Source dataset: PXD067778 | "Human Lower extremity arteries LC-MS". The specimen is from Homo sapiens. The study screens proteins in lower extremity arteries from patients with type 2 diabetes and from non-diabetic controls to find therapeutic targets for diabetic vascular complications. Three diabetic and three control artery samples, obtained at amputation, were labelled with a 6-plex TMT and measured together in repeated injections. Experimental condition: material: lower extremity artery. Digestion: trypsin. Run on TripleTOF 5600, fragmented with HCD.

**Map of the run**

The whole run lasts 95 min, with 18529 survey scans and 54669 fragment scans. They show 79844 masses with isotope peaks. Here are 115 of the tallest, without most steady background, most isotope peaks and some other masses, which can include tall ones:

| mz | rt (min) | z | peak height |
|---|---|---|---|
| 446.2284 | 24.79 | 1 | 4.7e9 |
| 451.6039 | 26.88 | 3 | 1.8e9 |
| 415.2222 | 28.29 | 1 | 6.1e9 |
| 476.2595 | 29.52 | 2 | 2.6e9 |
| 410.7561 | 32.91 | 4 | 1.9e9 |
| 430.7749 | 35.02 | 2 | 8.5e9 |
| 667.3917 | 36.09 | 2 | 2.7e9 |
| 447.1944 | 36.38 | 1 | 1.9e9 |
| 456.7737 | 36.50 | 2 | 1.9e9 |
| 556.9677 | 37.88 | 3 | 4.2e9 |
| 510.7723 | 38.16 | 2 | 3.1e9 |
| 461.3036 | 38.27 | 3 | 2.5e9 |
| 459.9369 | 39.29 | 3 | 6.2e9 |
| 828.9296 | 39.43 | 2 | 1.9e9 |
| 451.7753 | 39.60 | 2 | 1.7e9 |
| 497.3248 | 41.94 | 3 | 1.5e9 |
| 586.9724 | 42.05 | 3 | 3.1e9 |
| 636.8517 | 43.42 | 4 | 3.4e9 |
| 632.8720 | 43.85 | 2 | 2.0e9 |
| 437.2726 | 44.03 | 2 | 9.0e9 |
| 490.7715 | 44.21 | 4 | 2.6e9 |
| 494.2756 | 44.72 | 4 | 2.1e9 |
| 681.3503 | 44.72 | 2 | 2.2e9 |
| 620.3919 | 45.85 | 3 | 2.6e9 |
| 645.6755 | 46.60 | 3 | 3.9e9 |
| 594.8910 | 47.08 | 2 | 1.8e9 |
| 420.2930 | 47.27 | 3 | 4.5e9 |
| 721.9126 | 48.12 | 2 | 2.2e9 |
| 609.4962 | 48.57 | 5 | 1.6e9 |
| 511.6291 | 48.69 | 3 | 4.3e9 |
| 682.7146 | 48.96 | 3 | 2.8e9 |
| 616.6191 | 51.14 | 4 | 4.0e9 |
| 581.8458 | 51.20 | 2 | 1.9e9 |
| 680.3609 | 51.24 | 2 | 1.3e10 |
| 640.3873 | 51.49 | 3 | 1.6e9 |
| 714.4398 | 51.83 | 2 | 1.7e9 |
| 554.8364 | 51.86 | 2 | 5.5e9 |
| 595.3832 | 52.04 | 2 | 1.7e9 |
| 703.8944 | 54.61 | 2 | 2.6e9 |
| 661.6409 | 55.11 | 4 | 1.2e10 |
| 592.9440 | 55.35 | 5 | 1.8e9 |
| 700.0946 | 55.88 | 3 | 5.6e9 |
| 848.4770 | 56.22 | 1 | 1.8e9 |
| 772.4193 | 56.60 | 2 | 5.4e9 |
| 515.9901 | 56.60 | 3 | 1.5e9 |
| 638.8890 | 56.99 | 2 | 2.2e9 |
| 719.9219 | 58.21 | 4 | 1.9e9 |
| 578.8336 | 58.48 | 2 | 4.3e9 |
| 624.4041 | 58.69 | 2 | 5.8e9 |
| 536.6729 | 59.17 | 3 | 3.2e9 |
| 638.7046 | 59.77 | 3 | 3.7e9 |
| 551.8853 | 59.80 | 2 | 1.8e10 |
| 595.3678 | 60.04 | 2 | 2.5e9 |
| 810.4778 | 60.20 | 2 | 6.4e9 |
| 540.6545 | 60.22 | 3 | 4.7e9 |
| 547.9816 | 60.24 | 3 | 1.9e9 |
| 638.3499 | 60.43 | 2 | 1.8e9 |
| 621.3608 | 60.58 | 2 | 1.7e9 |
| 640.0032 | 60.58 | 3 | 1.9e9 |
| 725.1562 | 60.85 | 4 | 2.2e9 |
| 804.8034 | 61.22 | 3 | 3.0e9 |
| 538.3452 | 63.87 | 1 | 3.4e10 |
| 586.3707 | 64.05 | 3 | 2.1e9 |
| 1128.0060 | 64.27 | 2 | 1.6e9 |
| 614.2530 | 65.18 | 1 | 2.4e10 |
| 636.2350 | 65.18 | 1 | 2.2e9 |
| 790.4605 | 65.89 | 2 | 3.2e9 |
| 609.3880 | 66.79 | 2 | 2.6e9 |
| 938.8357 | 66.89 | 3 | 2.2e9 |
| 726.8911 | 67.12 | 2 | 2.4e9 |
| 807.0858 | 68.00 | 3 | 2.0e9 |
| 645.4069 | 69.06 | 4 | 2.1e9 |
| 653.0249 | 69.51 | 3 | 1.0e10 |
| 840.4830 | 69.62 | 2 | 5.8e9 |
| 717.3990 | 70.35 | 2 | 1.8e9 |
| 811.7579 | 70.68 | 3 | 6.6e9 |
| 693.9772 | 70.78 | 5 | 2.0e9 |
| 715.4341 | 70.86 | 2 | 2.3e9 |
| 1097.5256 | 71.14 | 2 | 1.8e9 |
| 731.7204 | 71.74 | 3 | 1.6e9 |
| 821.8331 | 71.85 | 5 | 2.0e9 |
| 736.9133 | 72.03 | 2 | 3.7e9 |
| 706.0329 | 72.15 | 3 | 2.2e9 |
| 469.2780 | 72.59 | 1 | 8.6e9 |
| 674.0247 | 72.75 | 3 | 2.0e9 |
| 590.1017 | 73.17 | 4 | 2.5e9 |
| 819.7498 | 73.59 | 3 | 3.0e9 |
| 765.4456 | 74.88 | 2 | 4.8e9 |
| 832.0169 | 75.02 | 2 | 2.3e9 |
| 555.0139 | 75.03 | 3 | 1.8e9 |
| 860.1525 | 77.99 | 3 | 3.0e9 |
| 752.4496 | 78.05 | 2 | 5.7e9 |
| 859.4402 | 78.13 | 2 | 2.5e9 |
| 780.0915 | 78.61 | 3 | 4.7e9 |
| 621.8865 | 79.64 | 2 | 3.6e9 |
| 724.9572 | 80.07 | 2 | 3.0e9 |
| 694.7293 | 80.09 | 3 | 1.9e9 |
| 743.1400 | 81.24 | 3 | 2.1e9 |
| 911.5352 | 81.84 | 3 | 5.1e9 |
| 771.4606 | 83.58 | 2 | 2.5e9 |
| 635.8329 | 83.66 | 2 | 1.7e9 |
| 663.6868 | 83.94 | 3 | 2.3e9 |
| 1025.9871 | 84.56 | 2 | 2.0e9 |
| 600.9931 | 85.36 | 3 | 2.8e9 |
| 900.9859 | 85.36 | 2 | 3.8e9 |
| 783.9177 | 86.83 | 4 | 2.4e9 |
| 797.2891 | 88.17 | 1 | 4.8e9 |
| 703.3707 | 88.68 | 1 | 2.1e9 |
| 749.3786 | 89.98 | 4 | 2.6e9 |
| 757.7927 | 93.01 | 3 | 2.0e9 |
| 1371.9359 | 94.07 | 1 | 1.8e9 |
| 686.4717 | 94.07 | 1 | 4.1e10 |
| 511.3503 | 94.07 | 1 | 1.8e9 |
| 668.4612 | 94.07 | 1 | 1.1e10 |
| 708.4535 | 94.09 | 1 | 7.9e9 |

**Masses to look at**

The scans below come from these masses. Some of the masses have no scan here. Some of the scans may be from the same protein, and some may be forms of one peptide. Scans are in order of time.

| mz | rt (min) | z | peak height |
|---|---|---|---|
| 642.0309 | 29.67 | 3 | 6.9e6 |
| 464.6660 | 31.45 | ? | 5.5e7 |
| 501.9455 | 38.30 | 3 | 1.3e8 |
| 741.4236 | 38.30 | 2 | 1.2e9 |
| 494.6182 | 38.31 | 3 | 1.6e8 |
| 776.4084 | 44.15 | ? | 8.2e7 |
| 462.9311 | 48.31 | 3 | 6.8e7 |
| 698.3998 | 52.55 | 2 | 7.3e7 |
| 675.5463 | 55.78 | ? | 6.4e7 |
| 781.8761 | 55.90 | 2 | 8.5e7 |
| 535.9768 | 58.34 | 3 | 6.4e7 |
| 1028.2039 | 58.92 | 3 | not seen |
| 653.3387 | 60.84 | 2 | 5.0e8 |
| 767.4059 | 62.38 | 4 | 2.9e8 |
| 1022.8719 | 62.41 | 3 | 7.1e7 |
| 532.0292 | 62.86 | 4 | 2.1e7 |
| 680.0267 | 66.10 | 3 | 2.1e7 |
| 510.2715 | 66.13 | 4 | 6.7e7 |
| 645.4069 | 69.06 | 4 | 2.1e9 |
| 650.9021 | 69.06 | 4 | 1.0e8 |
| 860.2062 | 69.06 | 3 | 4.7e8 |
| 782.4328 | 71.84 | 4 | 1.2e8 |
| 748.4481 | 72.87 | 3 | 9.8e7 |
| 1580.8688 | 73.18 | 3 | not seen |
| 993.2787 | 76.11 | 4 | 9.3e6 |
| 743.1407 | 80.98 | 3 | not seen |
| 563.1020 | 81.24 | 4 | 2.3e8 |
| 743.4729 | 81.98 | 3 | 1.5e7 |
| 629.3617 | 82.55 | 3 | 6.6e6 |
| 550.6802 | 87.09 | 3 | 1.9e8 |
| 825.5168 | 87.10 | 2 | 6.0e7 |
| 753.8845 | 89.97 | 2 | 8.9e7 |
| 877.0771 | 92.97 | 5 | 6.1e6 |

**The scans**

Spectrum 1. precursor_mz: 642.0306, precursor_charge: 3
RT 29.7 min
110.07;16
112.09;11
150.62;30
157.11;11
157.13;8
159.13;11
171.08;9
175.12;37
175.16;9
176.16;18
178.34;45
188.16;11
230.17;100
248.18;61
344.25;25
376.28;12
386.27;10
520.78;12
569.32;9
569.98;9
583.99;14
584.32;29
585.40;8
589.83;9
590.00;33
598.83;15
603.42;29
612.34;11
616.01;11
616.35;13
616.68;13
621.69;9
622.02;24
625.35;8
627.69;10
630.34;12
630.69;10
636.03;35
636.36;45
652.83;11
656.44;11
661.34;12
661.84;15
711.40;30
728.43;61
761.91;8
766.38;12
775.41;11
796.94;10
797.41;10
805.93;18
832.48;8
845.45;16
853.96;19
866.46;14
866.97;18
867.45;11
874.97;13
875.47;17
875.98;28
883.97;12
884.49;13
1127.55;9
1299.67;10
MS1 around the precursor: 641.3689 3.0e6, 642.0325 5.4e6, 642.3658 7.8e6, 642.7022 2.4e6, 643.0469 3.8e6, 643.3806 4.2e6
Fragment ions: no assignments
What it could be: unidentified

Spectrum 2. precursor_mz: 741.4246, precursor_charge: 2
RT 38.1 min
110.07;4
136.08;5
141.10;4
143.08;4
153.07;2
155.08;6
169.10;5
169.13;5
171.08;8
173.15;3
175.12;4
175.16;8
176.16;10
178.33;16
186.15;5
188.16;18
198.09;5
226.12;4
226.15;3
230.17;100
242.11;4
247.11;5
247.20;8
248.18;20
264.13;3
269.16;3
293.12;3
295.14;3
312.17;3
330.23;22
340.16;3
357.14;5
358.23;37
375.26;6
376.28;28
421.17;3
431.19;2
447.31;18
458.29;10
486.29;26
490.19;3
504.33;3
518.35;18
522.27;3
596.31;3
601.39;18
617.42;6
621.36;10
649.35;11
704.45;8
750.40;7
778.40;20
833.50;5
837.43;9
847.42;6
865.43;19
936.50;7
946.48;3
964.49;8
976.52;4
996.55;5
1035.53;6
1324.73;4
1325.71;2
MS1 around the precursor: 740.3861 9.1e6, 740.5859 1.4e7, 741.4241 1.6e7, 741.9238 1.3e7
Fragment ions:
ion	m/z
Imm-Y	136.08
int AA	143.08
tag ion	230.17
int YE	293.12
a1	330.23
b1	358.23
y1	376.28
int QYE	421.17
y2	447.31
a2	458.29
b2	486.29
y3	518.35
y4	617.42
a3	621.36
b3	649.35
y5	704.45
a4	750.40
b4	778.40
y6	833.50
a5	837.43
b5-H2O	847.42
b5	865.43
a6	936.50
b6-H2O	946.48
b6	964.49
y7	996.55
b7	1035.53
What it could be: {"(tmt)-QQYESVAAK(tmt)": "99%"}

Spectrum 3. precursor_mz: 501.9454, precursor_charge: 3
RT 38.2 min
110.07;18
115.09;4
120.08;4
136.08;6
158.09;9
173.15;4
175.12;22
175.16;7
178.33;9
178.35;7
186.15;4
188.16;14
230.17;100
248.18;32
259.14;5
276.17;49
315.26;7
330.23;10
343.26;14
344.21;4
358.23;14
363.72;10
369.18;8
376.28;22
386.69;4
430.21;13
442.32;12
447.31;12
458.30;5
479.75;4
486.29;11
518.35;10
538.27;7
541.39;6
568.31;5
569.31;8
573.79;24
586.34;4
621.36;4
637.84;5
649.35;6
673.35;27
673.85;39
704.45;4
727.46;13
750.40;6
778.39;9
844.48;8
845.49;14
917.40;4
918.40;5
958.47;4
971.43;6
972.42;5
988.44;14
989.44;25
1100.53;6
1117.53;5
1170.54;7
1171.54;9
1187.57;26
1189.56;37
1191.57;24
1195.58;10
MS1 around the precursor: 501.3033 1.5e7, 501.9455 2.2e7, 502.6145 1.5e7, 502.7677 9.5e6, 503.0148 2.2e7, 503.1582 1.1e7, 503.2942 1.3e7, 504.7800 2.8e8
Fragment ions:
ion	m/z
Imm-Y	136.08
tag ion	230.17
a1	330.23
y5-NH3 2+	344.21
b1	358.23
y1	376.28
y2	447.31
a2	458.30
b2	486.29
y3	518.35
a3	621.36
b3	649.35
y5	704.45
What it could be: {"(tmt)-QQYESVAAK(tmt), carrying a sodium ion in place of a proton (+21.982 Da) at an undetermined site": "40%"}

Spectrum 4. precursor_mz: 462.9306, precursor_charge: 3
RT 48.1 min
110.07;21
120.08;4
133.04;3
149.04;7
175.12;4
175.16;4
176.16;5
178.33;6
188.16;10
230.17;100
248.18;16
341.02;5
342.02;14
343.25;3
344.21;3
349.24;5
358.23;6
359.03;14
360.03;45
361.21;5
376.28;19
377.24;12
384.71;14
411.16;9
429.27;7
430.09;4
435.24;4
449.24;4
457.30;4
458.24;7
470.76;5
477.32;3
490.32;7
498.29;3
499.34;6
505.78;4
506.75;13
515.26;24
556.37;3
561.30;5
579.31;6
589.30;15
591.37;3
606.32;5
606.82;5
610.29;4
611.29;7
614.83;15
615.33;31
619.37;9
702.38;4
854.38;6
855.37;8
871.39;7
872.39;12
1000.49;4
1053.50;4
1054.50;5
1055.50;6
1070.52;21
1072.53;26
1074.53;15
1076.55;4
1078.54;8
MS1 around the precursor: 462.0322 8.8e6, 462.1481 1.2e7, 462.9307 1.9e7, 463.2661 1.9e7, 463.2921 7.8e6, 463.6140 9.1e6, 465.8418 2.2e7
Fragment ions: no assignments
What it could be: none found

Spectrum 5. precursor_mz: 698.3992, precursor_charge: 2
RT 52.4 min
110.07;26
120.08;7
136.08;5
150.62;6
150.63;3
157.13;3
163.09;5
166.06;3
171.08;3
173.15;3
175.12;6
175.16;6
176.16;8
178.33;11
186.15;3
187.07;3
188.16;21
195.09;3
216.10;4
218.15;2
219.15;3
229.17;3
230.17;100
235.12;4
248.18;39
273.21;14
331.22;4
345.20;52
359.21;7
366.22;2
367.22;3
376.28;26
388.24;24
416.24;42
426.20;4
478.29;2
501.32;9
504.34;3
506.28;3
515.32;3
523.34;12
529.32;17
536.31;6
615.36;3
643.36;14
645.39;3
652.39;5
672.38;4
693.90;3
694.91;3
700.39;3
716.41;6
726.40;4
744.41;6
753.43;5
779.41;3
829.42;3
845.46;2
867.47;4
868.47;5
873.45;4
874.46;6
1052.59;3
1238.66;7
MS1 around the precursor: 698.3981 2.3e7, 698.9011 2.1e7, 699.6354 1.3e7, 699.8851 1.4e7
Fragment ions:
ion	m/z
Imm-F	120.08
tag ion	230.17
b1	345.20
y1	376.28
a2	388.24
b2	416.24
a3	501.32
y2	523.34
b3	529.32
a4	615.36
b4	643.36
y3	652.39
a5	716.41
b5-H2O	726.40
b5	744.41
y4	753.43
a6	845.46
b6	873.45
What it could be: {"(tmt)-DAINTEFK(tmt)": "99%"}

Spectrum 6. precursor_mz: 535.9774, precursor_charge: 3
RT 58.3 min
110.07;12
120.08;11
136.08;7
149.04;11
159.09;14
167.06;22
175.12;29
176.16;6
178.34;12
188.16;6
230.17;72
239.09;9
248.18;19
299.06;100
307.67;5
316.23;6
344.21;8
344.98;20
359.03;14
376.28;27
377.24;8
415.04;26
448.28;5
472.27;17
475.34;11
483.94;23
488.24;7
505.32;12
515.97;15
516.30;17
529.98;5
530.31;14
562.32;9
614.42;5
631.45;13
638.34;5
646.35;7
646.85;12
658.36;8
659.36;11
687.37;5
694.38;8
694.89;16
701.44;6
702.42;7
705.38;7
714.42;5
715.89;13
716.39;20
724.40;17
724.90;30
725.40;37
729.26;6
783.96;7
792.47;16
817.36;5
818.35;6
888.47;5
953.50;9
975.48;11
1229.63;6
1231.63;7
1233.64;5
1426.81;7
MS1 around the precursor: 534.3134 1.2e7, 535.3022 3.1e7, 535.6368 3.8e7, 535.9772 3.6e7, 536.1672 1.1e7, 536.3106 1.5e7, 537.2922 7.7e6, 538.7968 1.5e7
Fragment ions:
ion	m/z
Imm-F	120.08
Imm-Y	136.08
y1	175.12
tag ion	230.17
y3 2+	316.23
b1	377.24
b2	448.28
parent-H2O 3+	529.98
parent-NH3 3+	530.31
b3	562.32
y3-NH3	614.42
y3	631.45
b7-NH3 2+	658.36
b6	975.48
What it could be: {"(tmt)-FANYIDK(tmt)VR + a sodium ion in place of a proton (+21.982 Da) (site open)": "40%"}

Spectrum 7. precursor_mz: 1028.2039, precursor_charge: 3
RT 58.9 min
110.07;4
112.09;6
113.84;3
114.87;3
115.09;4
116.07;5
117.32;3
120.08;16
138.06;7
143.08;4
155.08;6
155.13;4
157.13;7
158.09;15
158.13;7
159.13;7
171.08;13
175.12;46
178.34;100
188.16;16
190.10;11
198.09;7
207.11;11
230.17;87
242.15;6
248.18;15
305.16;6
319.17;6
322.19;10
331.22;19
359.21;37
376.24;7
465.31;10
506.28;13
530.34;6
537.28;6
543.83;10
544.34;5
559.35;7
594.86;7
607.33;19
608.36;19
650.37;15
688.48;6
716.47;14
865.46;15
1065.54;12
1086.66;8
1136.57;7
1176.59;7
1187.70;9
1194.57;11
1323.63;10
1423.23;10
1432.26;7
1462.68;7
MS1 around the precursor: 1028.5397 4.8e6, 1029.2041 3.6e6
Fragment ions:
ion	m/z
Imm-R-NH3	112.09
Imm-F	120.08
y1-NH3	158.09
y1	175.12
tag ion	230.17
y2-NH3	305.16
y2	322.19
a1	331.22
b1	359.21
y4	537.28
b5 2+	543.83
b6 2+	608.36
y5	650.37
a2	688.48
b2	716.47
y7	865.46
y9	1065.54
b5	1086.66
y10	1194.57
y11	1323.63
y12-NH3	1462.68
What it could be: {"(tmt)-EK(tmt)LQEEM(ox)LQREEAENTLQSFR": "99%"}

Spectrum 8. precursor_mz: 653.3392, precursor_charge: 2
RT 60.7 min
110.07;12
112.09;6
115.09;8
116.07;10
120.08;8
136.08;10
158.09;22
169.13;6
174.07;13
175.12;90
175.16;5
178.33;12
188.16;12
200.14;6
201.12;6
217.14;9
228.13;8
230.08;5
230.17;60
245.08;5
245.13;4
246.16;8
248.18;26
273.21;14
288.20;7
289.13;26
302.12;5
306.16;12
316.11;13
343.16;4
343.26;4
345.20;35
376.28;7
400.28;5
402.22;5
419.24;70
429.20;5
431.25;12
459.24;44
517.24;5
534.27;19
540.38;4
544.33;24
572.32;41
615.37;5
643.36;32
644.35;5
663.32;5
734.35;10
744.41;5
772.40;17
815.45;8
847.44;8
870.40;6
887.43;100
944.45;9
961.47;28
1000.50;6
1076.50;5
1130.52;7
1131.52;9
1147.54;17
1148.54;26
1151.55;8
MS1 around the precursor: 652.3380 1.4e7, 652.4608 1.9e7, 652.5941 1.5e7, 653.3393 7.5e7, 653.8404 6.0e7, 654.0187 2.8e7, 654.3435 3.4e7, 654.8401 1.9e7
Fragment ions:
ion	m/z
Imm-R-NH3	112.09
y1-NH3	158.09
y1	175.12
int NL-CO	200.14
int IM-CO	217.14
int NL	228.13
tag ion	230.17
int ED	245.08
int IM	245.13
y2-NH3	289.13
y2	306.16
int AED	316.11
b1	345.20
y3-NH3	402.22
y3	419.24
int LAED	429.20
a2	431.25
b2	459.24
y4-NH3	517.24
y4	534.27
a3	544.33
b3	572.32
a4	615.37
b4	643.36
y5	663.32
y6	734.35
a5	744.41
b5	772.40
y7	847.44
b6-NH3	870.40
b6	887.43
y8-NH3	944.45
y8	961.47
What it could be: {"(tmt)-DNLAEDIMR": "99%"}

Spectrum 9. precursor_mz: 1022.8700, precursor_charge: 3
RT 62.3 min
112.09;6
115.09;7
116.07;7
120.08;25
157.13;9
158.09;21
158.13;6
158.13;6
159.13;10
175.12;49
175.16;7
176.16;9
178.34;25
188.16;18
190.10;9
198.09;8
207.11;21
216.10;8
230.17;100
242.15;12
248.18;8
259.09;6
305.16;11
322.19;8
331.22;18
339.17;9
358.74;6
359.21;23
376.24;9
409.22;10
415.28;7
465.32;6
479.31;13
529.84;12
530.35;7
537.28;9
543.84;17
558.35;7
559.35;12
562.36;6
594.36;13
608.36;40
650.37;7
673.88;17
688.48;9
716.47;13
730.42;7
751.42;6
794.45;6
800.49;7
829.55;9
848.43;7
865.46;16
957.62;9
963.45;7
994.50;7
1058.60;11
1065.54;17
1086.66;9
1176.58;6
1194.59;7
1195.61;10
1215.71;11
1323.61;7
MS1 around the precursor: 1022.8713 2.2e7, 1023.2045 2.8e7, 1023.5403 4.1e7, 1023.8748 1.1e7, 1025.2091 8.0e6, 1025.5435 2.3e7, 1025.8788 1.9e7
Compared with scan 7, the neutral mass is about 16.00 Da lighter. Shared peaks include scan 7's y1, y2, y4, y5, y7, y9, y10 and y11.
Fragment ions:
ion	m/z
Imm-R-NH3	112.09
Imm-F	120.08
y1-NH3	158.09
y1	175.12
int NT-H2O	198.09
int NT	216.10
tag ion	230.17
int LQ	242.15
int EE	259.09
y2-NH3	305.16
y2	322.19
a1	331.22
b2 2+	358.74
b1	359.21
y3	409.22
b3 2+	415.28
b4 2+	479.31
y4	537.28
b5 2+	543.84
b6 2+	608.36
y5	650.37
b7 2+	673.88
a2	688.48
b2	716.47
b8 2+	730.42
y6	751.42
b9 2+	794.45
b3	829.55
y7-NH3	848.43
y7	865.46
b4	957.62
y8	994.50
y9	1065.54
b5	1086.66
y10-H2O	1176.58
y10	1194.59
b6	1215.71
y11	1323.61
What it could be: {"(tmt)-EK(tmt)LQEEMLQREEAENTLQSFR": "99%"}

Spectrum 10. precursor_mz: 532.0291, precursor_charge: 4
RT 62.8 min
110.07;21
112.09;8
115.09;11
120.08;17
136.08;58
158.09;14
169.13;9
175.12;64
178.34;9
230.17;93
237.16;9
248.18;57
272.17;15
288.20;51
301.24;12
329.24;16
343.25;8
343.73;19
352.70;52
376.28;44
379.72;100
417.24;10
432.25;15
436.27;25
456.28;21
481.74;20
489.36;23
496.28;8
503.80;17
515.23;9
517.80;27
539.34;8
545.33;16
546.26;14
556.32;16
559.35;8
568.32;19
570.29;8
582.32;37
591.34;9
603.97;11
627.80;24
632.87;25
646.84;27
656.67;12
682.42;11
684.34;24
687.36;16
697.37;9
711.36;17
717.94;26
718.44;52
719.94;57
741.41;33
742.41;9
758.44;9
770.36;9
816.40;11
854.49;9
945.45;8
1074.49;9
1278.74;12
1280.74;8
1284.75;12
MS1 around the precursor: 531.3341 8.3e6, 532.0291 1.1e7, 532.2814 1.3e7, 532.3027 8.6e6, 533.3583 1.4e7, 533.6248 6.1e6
Fragment ions:
ion	m/z
Imm-R-NH3	112.09
Imm-Y	136.08
y1-NH3	158.09
y1	175.12
tag ion	230.17
b2 2+	237.16
y2	288.20
y5 2+	352.70
b5 2+	379.72
y3	417.24
b6 2+	436.27
b2-NH3	456.28
y7 2+	481.74
b7 2+	517.80
y8 2+	546.26
y4-NH3	556.32
b12 3+	570.29
b8 2+	582.32
y9 2+	627.80
b9 2+	646.84
y10 2+	684.34
y5-NH3	687.36
b10 2+	711.36
b5-NH3	741.41
b5	758.44
y12 2+	770.36
y6-NH3	816.40
b6-NH3	854.49
y7-NH3	945.45
y8-NH3	1074.49
What it could be: {"(tmt)-SRLGDLYEEEMRELR": "99%"}

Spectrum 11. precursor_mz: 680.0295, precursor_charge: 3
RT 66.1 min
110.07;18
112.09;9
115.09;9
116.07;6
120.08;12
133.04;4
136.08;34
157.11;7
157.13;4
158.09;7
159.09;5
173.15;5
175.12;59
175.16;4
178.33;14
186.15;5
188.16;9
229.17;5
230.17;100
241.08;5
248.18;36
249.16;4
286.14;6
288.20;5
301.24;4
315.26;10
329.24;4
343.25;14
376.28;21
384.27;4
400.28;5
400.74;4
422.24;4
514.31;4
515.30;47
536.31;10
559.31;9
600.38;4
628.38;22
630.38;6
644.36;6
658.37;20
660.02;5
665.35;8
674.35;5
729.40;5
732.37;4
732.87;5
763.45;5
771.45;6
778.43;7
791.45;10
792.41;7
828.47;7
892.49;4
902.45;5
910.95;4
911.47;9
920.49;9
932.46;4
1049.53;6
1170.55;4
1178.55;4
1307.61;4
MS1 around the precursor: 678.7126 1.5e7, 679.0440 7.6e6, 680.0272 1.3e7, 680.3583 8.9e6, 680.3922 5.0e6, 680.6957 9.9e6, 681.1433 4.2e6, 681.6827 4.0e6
Fragment ions:
ion	m/z
Imm-R-NH3	112.09
Imm-Y	136.08
y1-H2O	157.11
y1-NH3	158.09
y1	175.12
tag ion	230.17
int GDL	286.14
a1	315.26
b1	343.25
b2	400.28
y6-NH3 2+	422.24
b3	515.30
b4	628.38
parent-NH3 3+	674.35
a5	763.45
b5	791.45
a6	892.49
b6	920.49
b13 2+	932.46
b7	1049.53
b8	1178.55
What it could be: {"(tmt)-LGDLYEEEMRELRR": "99%"}

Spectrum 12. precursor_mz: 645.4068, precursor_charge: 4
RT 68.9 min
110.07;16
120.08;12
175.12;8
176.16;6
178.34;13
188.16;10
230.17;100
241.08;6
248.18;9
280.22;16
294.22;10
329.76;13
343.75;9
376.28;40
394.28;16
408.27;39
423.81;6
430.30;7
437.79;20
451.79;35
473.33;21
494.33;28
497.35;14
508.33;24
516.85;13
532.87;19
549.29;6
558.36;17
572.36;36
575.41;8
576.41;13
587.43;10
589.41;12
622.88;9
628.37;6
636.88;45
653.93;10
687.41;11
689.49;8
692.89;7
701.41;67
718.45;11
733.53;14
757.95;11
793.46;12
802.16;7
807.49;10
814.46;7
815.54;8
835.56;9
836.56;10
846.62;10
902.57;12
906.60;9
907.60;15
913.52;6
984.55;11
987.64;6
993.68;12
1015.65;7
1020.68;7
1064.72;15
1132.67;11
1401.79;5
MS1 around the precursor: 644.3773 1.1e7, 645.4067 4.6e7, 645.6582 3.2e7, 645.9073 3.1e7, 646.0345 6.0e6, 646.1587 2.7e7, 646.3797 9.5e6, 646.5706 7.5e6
Fragment ions:
ion	m/z
Imm-F	120.08
tag ion	230.17
b1 2+	294.22
b2 2+	343.75
y1	376.28
b3 2+	408.27
y3 2+	423.81
b4 2+	451.79
y4 2+	497.35
b5 2+	508.33
y5 2+	532.87
b6 2+	572.36
b1	587.43
y6 2+	589.41
b7-NH3 2+	628.37
b7 2+	636.88
y7 2+	653.93
b8-NH3 2+	692.89
b8 2+	701.41
y8 2+	718.45
y2	733.53
b9 2+	757.95
b10 2+	793.46
b3	815.54
y3	846.62
b4	902.57
y4	993.68
b5	1015.65
y5	1064.72
b8	1401.79
What it could be: {"(tmt)-K(tmt)VESLQEEIAFLK(tmt)K(tmt)": "99%"}

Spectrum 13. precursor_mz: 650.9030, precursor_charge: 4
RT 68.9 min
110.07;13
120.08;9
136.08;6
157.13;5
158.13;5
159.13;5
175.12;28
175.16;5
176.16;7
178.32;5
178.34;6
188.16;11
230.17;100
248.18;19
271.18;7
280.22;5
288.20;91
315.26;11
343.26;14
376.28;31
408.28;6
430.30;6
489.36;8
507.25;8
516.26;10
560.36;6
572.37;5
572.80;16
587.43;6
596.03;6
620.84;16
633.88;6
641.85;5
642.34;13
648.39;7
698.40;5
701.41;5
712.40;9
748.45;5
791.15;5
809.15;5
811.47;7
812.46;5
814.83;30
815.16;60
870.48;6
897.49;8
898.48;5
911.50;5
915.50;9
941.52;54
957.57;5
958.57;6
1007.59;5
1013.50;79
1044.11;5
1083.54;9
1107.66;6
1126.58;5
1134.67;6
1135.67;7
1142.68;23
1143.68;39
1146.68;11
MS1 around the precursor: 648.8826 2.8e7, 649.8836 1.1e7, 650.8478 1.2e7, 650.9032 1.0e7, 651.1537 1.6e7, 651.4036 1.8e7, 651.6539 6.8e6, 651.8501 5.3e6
Fragment ions: no assignments
What it could be: not identified

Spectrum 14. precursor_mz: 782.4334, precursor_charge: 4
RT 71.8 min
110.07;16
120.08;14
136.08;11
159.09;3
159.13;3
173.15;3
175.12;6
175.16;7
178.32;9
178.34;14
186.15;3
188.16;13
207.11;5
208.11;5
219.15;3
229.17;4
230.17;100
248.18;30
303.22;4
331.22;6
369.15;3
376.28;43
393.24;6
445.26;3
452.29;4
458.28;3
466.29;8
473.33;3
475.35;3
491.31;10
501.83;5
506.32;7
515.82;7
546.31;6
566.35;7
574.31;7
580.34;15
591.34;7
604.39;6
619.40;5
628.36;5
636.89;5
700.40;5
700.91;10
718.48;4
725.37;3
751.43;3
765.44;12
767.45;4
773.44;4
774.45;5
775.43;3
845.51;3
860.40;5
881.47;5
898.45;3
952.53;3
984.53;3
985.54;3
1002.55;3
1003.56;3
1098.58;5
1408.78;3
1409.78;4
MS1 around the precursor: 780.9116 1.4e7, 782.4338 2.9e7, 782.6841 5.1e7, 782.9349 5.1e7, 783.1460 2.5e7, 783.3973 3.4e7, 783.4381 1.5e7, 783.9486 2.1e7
Fragment ions:
ion	m/z
Imm-F	120.08
Imm-Y	136.08
tag ion	230.17
a1	303.22
b1	331.22
y1	376.28
b2	445.26
b4 2+	466.29
y2	491.31
b5 2+	515.82
a3	546.31
b3	574.31
b6 2+	580.34
y3	604.39
y8 2+	628.36
b7 2+	636.89
b8 2+	700.91
b9 2+	765.44
y4	767.45
y6	952.53
y14 2+	984.53
y16 2+	1098.58
What it could be: {"(tmt)-TNEK(tmt)VELQELNDRFANYIDK(tmt)": "99%"}

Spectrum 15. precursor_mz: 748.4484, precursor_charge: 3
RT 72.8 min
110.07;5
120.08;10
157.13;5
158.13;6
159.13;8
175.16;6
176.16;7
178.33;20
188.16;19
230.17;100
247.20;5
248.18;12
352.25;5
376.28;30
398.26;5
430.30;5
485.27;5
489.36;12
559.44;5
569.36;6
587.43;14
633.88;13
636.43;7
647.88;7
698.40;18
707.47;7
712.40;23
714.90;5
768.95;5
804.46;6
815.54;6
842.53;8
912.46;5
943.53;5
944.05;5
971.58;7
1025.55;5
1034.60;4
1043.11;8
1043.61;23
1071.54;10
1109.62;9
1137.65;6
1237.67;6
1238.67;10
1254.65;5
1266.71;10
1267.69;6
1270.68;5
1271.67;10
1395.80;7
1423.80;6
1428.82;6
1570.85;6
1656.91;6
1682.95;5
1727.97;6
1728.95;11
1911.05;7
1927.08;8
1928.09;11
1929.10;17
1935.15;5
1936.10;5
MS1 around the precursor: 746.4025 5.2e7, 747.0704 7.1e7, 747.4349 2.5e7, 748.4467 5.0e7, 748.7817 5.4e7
Relative to scan 12, the neutral mass is about 335.27 Da lighter. Recurring here: scan 12's b1, b3 and y1.
Fragment ions:
ion	m/z
Imm-F	120.08
tag ion	230.17
y1	376.28
y2	489.36
a1	559.44
b1	587.43
y3	636.43
y4	707.47
b8 2+	712.40
y10 2+	714.90
b9 2+	768.95
b10 2+	804.46
b3	815.54
y6	971.58
a8	1395.80
b8	1423.80
y12	1656.91
What it could be: {"(tmt)-K(tmt)VESLQEEIAFLK(tmt) and a sodium ion in place of a proton (+21.982 Da), position not fixed by the fragments": "90%"}

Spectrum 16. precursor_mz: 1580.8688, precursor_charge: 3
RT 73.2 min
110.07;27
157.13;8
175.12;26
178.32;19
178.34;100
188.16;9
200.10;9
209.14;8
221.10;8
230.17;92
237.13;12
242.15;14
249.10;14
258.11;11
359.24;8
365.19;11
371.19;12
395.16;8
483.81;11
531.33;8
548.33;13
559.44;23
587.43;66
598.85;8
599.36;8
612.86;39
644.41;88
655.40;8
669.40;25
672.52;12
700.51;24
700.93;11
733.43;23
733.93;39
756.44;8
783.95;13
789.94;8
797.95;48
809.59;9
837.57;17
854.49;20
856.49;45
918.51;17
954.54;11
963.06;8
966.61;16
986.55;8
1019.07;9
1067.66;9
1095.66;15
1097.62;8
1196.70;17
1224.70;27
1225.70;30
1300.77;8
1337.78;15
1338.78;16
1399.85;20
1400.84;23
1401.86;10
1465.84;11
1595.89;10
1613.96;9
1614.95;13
Fragment ions:
ion	m/z
Imm-H	110.07
y1	175.12
int QA	200.10
int HV-CO	209.14
tag ion	230.17
int HV	237.13
int IQ	242.15
int QE	258.11
y3	359.24
int QHV	365.19
int EIQ	371.19
b4 2+	483.81
y5	531.33
b5 2+	548.33
a1	559.44
b1	587.43
b6 2+	612.86
y6	644.41
b7 2+	669.40
a2	672.52
b2	700.51
b8 2+	733.43
b8 2+ M+1	733.93
b9 2+	797.95
a3	809.59
b3	837.57
b10 2+	854.49
y8	856.49
b11 2+	918.51
b4	966.61
b5	1095.66
a6	1196.70
b6	1224.70
b6 M+1	1225.70
y10	1300.77
b7	1337.78
b7 M+1	1338.78
y11	1399.85
b8	1465.84
y13	1613.96
y13 M+1	1614.95
What it could be: {"(tmt)-K(tmt)LHEEEIQELQAQIQEQHVQ(deam)IDVDVSK(tmt)PDLTAALR at M+1": "20%", "(tmt)-K(tmt)LHEEEIQELQAQIQ(deam)EQHVQIDVDVSK(tmt)PDLTAALR at M+1": "20%", "(tmt)-K(tmt)LHEEEIQELQAQIQEQ(deam)HVQIDVDVSK(tmt)PDLTAALR at M+1": "20%", "(tmt)-K(tmt)LHEEEIQELQAQ(deam)IQEQHVQIDVDVSK(tmt)PDLTAALR at M+1": "15%"}

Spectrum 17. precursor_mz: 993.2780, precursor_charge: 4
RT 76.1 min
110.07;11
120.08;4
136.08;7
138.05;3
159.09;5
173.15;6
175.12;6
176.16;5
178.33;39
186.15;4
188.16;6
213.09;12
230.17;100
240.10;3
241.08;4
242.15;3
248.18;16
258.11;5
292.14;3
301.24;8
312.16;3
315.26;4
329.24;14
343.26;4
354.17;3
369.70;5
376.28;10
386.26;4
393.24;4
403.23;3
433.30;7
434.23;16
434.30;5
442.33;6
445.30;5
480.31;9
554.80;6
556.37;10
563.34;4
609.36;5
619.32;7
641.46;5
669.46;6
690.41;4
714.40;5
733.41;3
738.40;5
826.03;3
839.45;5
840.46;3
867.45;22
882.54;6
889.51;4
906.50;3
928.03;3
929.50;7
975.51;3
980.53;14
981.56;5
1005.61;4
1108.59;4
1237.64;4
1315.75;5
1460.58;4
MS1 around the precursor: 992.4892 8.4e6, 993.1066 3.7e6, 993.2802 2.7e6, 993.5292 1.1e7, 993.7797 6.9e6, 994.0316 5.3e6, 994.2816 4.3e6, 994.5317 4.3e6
Fragment ions:
ion	m/z
Imm-H	110.07
tag ion	230.17
a1	315.26
b1	343.26
b4 2+	369.70
y5-NH3 2+	393.24
b5 2+	434.23
b2	480.31
b7 2+	554.80
b3	609.36
b8 2+	619.32
b4	738.40
b12 2+	839.45
b5	867.45
y6	889.51
b6	980.53
b7	1108.59
b8	1237.64
What it could be: {"(tmt)-LHEEEIQELQAQIQEQHVQIDVDVSK(tmt)PDLT": "90%"}

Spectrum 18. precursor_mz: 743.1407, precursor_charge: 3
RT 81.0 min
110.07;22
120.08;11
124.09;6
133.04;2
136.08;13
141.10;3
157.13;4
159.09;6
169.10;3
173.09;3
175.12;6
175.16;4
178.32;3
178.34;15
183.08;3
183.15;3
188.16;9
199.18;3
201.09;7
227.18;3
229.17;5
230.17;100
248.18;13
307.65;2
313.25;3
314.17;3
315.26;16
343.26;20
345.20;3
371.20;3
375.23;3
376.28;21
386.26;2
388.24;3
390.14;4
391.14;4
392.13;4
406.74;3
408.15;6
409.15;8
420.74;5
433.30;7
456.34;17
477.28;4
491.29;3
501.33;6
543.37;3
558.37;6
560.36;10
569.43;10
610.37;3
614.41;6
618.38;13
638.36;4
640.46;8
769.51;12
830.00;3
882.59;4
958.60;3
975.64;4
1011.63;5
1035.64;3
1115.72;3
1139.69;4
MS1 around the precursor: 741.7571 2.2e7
Fragment ions:
ion	m/z
tag ion	230.17
int LAE	314.17
a1	315.26
b1	343.26
int LEQ	371.20
y1	376.28
y2	433.30
b2	456.34
b3	569.43
y4	618.38
b4	640.46
b5	769.51
y11 2+	830.00
b6	882.59
y5	975.64
b7	1011.63
b8	1139.69
What it could be: {"(tmt)-ILLAELEQLK(tmt)GQGK(tmt)": "99%"}

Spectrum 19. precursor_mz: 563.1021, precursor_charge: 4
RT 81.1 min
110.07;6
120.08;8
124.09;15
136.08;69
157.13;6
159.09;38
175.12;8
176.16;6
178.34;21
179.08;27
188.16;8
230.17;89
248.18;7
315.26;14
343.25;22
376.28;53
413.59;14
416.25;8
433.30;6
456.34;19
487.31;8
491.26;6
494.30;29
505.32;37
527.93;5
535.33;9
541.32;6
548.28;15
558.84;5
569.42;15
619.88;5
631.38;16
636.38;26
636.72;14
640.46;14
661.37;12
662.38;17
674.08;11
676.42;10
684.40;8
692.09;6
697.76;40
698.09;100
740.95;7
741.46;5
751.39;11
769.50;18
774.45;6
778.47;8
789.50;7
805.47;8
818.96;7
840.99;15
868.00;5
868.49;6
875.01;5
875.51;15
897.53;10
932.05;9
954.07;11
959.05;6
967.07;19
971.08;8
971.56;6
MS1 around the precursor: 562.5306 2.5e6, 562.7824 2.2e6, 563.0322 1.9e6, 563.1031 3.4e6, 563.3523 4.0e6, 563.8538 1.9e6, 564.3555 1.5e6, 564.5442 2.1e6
Fragment ions: no assignments
What it could be: not identified

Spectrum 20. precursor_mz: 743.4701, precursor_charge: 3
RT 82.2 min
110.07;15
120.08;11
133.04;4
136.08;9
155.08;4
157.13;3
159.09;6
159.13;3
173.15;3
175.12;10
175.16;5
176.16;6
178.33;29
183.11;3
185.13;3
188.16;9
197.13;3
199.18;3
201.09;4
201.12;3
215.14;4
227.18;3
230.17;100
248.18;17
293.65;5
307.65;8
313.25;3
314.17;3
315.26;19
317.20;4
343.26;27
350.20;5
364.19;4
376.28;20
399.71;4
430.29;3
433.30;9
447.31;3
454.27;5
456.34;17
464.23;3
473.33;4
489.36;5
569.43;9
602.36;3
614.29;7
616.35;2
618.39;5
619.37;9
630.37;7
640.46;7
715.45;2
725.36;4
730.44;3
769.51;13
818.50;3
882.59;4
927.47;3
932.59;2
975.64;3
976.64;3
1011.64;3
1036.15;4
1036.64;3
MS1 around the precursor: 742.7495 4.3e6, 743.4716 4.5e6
Fragment ions:
ion	m/z
tag ion	230.17
int LAE	314.17
a1	315.26
b1	343.26
y1	376.28
y2	433.30
b2	456.34
b3	569.43
y4	618.39
b4	640.46
b5	769.51
b6	882.59
y5	975.64
b7	1011.64
What it could be: {"(tmt)-ILLAELEQLK(tmt)GQGK(tmt) at M+1": "55%", "(tmt)-ILLAELEQ(deam)LK(tmt)GQGK(tmt)": "30%", "(tmt)-ILLAELEQLK(tmt)GQ(deam)GK(tmt)": "5%"}

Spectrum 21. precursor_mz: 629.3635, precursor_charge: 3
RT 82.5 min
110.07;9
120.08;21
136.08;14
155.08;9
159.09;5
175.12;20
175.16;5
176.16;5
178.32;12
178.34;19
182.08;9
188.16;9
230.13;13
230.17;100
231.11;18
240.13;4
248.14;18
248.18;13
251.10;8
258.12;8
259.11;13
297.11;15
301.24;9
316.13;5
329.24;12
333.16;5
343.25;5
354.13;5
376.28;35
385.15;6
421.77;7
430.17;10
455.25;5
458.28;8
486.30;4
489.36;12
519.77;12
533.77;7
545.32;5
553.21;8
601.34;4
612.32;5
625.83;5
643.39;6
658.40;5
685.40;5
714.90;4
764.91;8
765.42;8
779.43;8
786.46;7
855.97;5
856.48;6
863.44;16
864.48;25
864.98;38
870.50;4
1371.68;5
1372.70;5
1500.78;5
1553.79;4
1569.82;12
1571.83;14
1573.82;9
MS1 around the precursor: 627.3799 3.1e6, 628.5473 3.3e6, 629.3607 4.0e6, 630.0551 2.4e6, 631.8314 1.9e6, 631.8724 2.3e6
Fragment ions: no assignments
What it could be: no peptide assigned

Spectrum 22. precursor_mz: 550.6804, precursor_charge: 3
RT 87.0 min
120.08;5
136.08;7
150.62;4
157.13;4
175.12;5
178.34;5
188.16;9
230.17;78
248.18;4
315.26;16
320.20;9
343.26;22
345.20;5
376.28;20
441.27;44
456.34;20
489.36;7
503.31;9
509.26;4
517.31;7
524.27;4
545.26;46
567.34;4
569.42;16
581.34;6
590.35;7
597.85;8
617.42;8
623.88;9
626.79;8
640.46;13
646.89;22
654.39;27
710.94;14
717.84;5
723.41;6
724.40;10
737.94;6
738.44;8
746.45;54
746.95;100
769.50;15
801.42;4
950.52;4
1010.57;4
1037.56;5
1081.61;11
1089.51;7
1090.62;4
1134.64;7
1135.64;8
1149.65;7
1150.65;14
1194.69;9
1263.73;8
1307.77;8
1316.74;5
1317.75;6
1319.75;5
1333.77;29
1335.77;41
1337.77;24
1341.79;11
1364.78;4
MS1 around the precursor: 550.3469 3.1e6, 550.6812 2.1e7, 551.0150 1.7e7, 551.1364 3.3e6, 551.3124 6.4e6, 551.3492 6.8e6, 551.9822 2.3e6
Compared with scan 18, this peptide measures about 577.38 Da lighter. The peaks in common include scan 18's b1, b2, b3, b4, b5 and y1.
Fragment ions:
ion	m/z
tag ion	230.17
a1	315.26
b1	343.26
y1	376.28
y5 2+	441.27
b2	456.34
y2	489.36
b3	569.42
y8 2+	597.85
y3	617.42
b4	640.46
y9 2+	654.39
b5	769.50
y6	1010.57
y7	1081.61
y8	1194.69
y9	1307.77
What it could be: {"(tmt)-ILLAELEQLK(tmt) and a sodium ion in place of a proton (+21.982 Da), position not fixed by the fragments": "90%"}

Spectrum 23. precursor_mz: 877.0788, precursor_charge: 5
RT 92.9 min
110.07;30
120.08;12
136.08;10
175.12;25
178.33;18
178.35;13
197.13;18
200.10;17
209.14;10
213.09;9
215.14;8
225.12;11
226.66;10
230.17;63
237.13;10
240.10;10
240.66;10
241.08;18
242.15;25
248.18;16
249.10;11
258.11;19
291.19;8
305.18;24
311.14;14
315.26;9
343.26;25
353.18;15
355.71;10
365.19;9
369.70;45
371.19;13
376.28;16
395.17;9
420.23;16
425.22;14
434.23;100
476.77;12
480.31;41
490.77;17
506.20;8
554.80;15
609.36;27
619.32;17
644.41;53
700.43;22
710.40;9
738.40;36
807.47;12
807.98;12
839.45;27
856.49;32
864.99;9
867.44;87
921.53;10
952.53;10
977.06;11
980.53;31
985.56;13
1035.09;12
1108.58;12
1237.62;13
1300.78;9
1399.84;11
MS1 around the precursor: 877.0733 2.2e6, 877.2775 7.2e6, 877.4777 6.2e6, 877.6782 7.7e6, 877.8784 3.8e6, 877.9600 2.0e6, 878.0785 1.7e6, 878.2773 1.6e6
Against scan 17, this peptide measures about 411.27 Da heavier. Shared peaks include that scan's b4 2+, b5, b5 2+, b6, b7, b7 2+, b8 and b8 2+. Shifted by that mass: scan 17's y6 to 1300.78 (y10 here).
Fragment ions:
ion	m/z
Imm-H	110.07
y1	175.12
int LT-H2O	197.13
int QA	200.10
int HV-CO	209.14
int PD	213.09
int LT	215.14
tag ion	230.17
int HV	237.13
int QE-H2O	240.10
b2 2+	240.66
int IQ	242.15
int QE	258.11
b3 2+	305.18
a1	315.26
b1	343.26
int EIQ-H2O	353.18
int QHV	365.19
b4 2+	369.70
int EIQ	371.19
int EQH	395.17
b5-H2O 2+	425.22
b5 2+	434.23
b2	480.31
b6 2+	490.77
b7 2+	554.80
b3	609.36
b8 2+	619.32
y6	644.41
y11 2+	700.43
a4	710.40
b4	738.40
y13 2+	807.47
a5	839.45
y8	856.49
y14 2+	864.99
b5	867.44
y15 2+	921.53
a6	952.53
y16-NH3 2+	977.06
b6	980.53
y16 2+	985.56
y17 2+	1035.09
b7	1108.58
b8	1237.62
y10	1300.78
y11	1399.84
What it could be: {"(tmt)-LHEEEIQELQAQIQEQHVQIDVDVSK(tmt)PDLTAALR": "99%"}

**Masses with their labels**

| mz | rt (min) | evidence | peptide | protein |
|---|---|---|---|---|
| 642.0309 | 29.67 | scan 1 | unassigned | - |
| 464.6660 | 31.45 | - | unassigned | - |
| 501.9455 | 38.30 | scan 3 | (tmt)-QQYESVAAK(tmt), carrying a sodium ion in place of a proton (+21.982 Da) at an undetermined site (only a guess) | VIM, if the peptide is right |
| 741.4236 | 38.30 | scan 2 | (tmt)-QQYESVAAK(tmt) | VIM |
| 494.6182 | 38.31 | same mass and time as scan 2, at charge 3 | (tmt)-QQYESVAAK(tmt) | VIM |
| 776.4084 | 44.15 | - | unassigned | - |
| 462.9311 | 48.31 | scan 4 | unassigned | - |
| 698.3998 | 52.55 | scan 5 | (tmt)-DAINTEFK(tmt) | VIM |
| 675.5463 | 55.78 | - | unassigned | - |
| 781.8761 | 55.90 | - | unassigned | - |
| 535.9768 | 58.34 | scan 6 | (tmt)-FANYIDK(tmt)VR plus a sodium ion in place of a proton (+21.982 Da), site not determined (only a guess) | VIM, if the peptide is right |
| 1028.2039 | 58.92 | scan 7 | (tmt)-EK(tmt)LQEEM(ox)LQREEAENTLQSFR | VIM |
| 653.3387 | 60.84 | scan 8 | (tmt)-DNLAEDIMR | VIM |
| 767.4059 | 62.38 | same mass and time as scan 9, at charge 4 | (tmt)-EK(tmt)LQEEMLQREEAENTLQSFR | VIM |
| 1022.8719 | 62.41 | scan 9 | (tmt)-EK(tmt)LQEEMLQREEAENTLQSFR | VIM |
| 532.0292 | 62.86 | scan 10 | (tmt)-SRLGDLYEEEMRELR | VIM |
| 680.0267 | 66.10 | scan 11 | (tmt)-LGDLYEEEMRELRR | VIM |
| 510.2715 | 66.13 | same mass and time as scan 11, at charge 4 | (tmt)-LGDLYEEEMRELRR | VIM |
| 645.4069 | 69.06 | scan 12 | (tmt)-K(tmt)VESLQEEIAFLK(tmt)K(tmt) | VIM |
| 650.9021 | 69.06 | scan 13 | unassigned | - |
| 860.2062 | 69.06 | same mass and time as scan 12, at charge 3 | (tmt)-K(tmt)VESLQEEIAFLK(tmt)K(tmt) | VIM |
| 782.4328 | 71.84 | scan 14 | (tmt)-TNEK(tmt)VELQELNDRFANYIDK(tmt) | VIM |
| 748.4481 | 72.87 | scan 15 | (tmt)-K(tmt)VESLQEEIAFLK(tmt) plus a sodium ion in place of a proton (+21.982 Da), site not determined | VIM |
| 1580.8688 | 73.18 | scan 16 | (tmt)-K(tmt)LHEEEIQELQAQIQEQHVQ(deam)IDVDVSK(tmt)PDLTAALR at M+1 (only a guess) | VIM, if the peptide is right |
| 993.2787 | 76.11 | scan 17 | (tmt)-LHEEEIQELQAQIQEQHVQIDVDVSK(tmt)PDLT | VIM |
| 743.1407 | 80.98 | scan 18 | (tmt)-ILLAELEQLK(tmt)GQGK(tmt) | VIM |
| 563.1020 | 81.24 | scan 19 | unassigned | - |
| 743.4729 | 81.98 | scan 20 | (tmt)-ILLAELEQLK(tmt)GQGK(tmt) at M+1 (modification uncertain) | VIM |
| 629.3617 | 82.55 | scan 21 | unassigned | - |
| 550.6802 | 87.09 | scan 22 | (tmt)-ILLAELEQLK(tmt) plus a sodium ion in place of a proton (+21.982 Da), site not determined | VIM |
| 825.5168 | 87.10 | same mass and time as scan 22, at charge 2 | (tmt)-ILLAELEQLK(tmt) plus a sodium ion in place of a proton (+21.982 Da), site not determined | VIM |
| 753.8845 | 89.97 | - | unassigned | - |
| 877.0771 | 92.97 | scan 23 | (tmt)-LHEEEIQELQAQIQEQHVQIDVDVSK(tmt)PDLTAALR | VIM |

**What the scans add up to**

- Scans 2, 5, 7, 8, 9, 10, 11, 12, 14, 15, 17, 18, 20, 22 and 23: 13 peptides of Vimentin (VIM, P08670). These scans cover residues 90-97, 101-120, 130-159, 176-184, 187-207, 223-270 and 274-282 of its 466 residues. Scans 3, 6 and 16 may belong here too.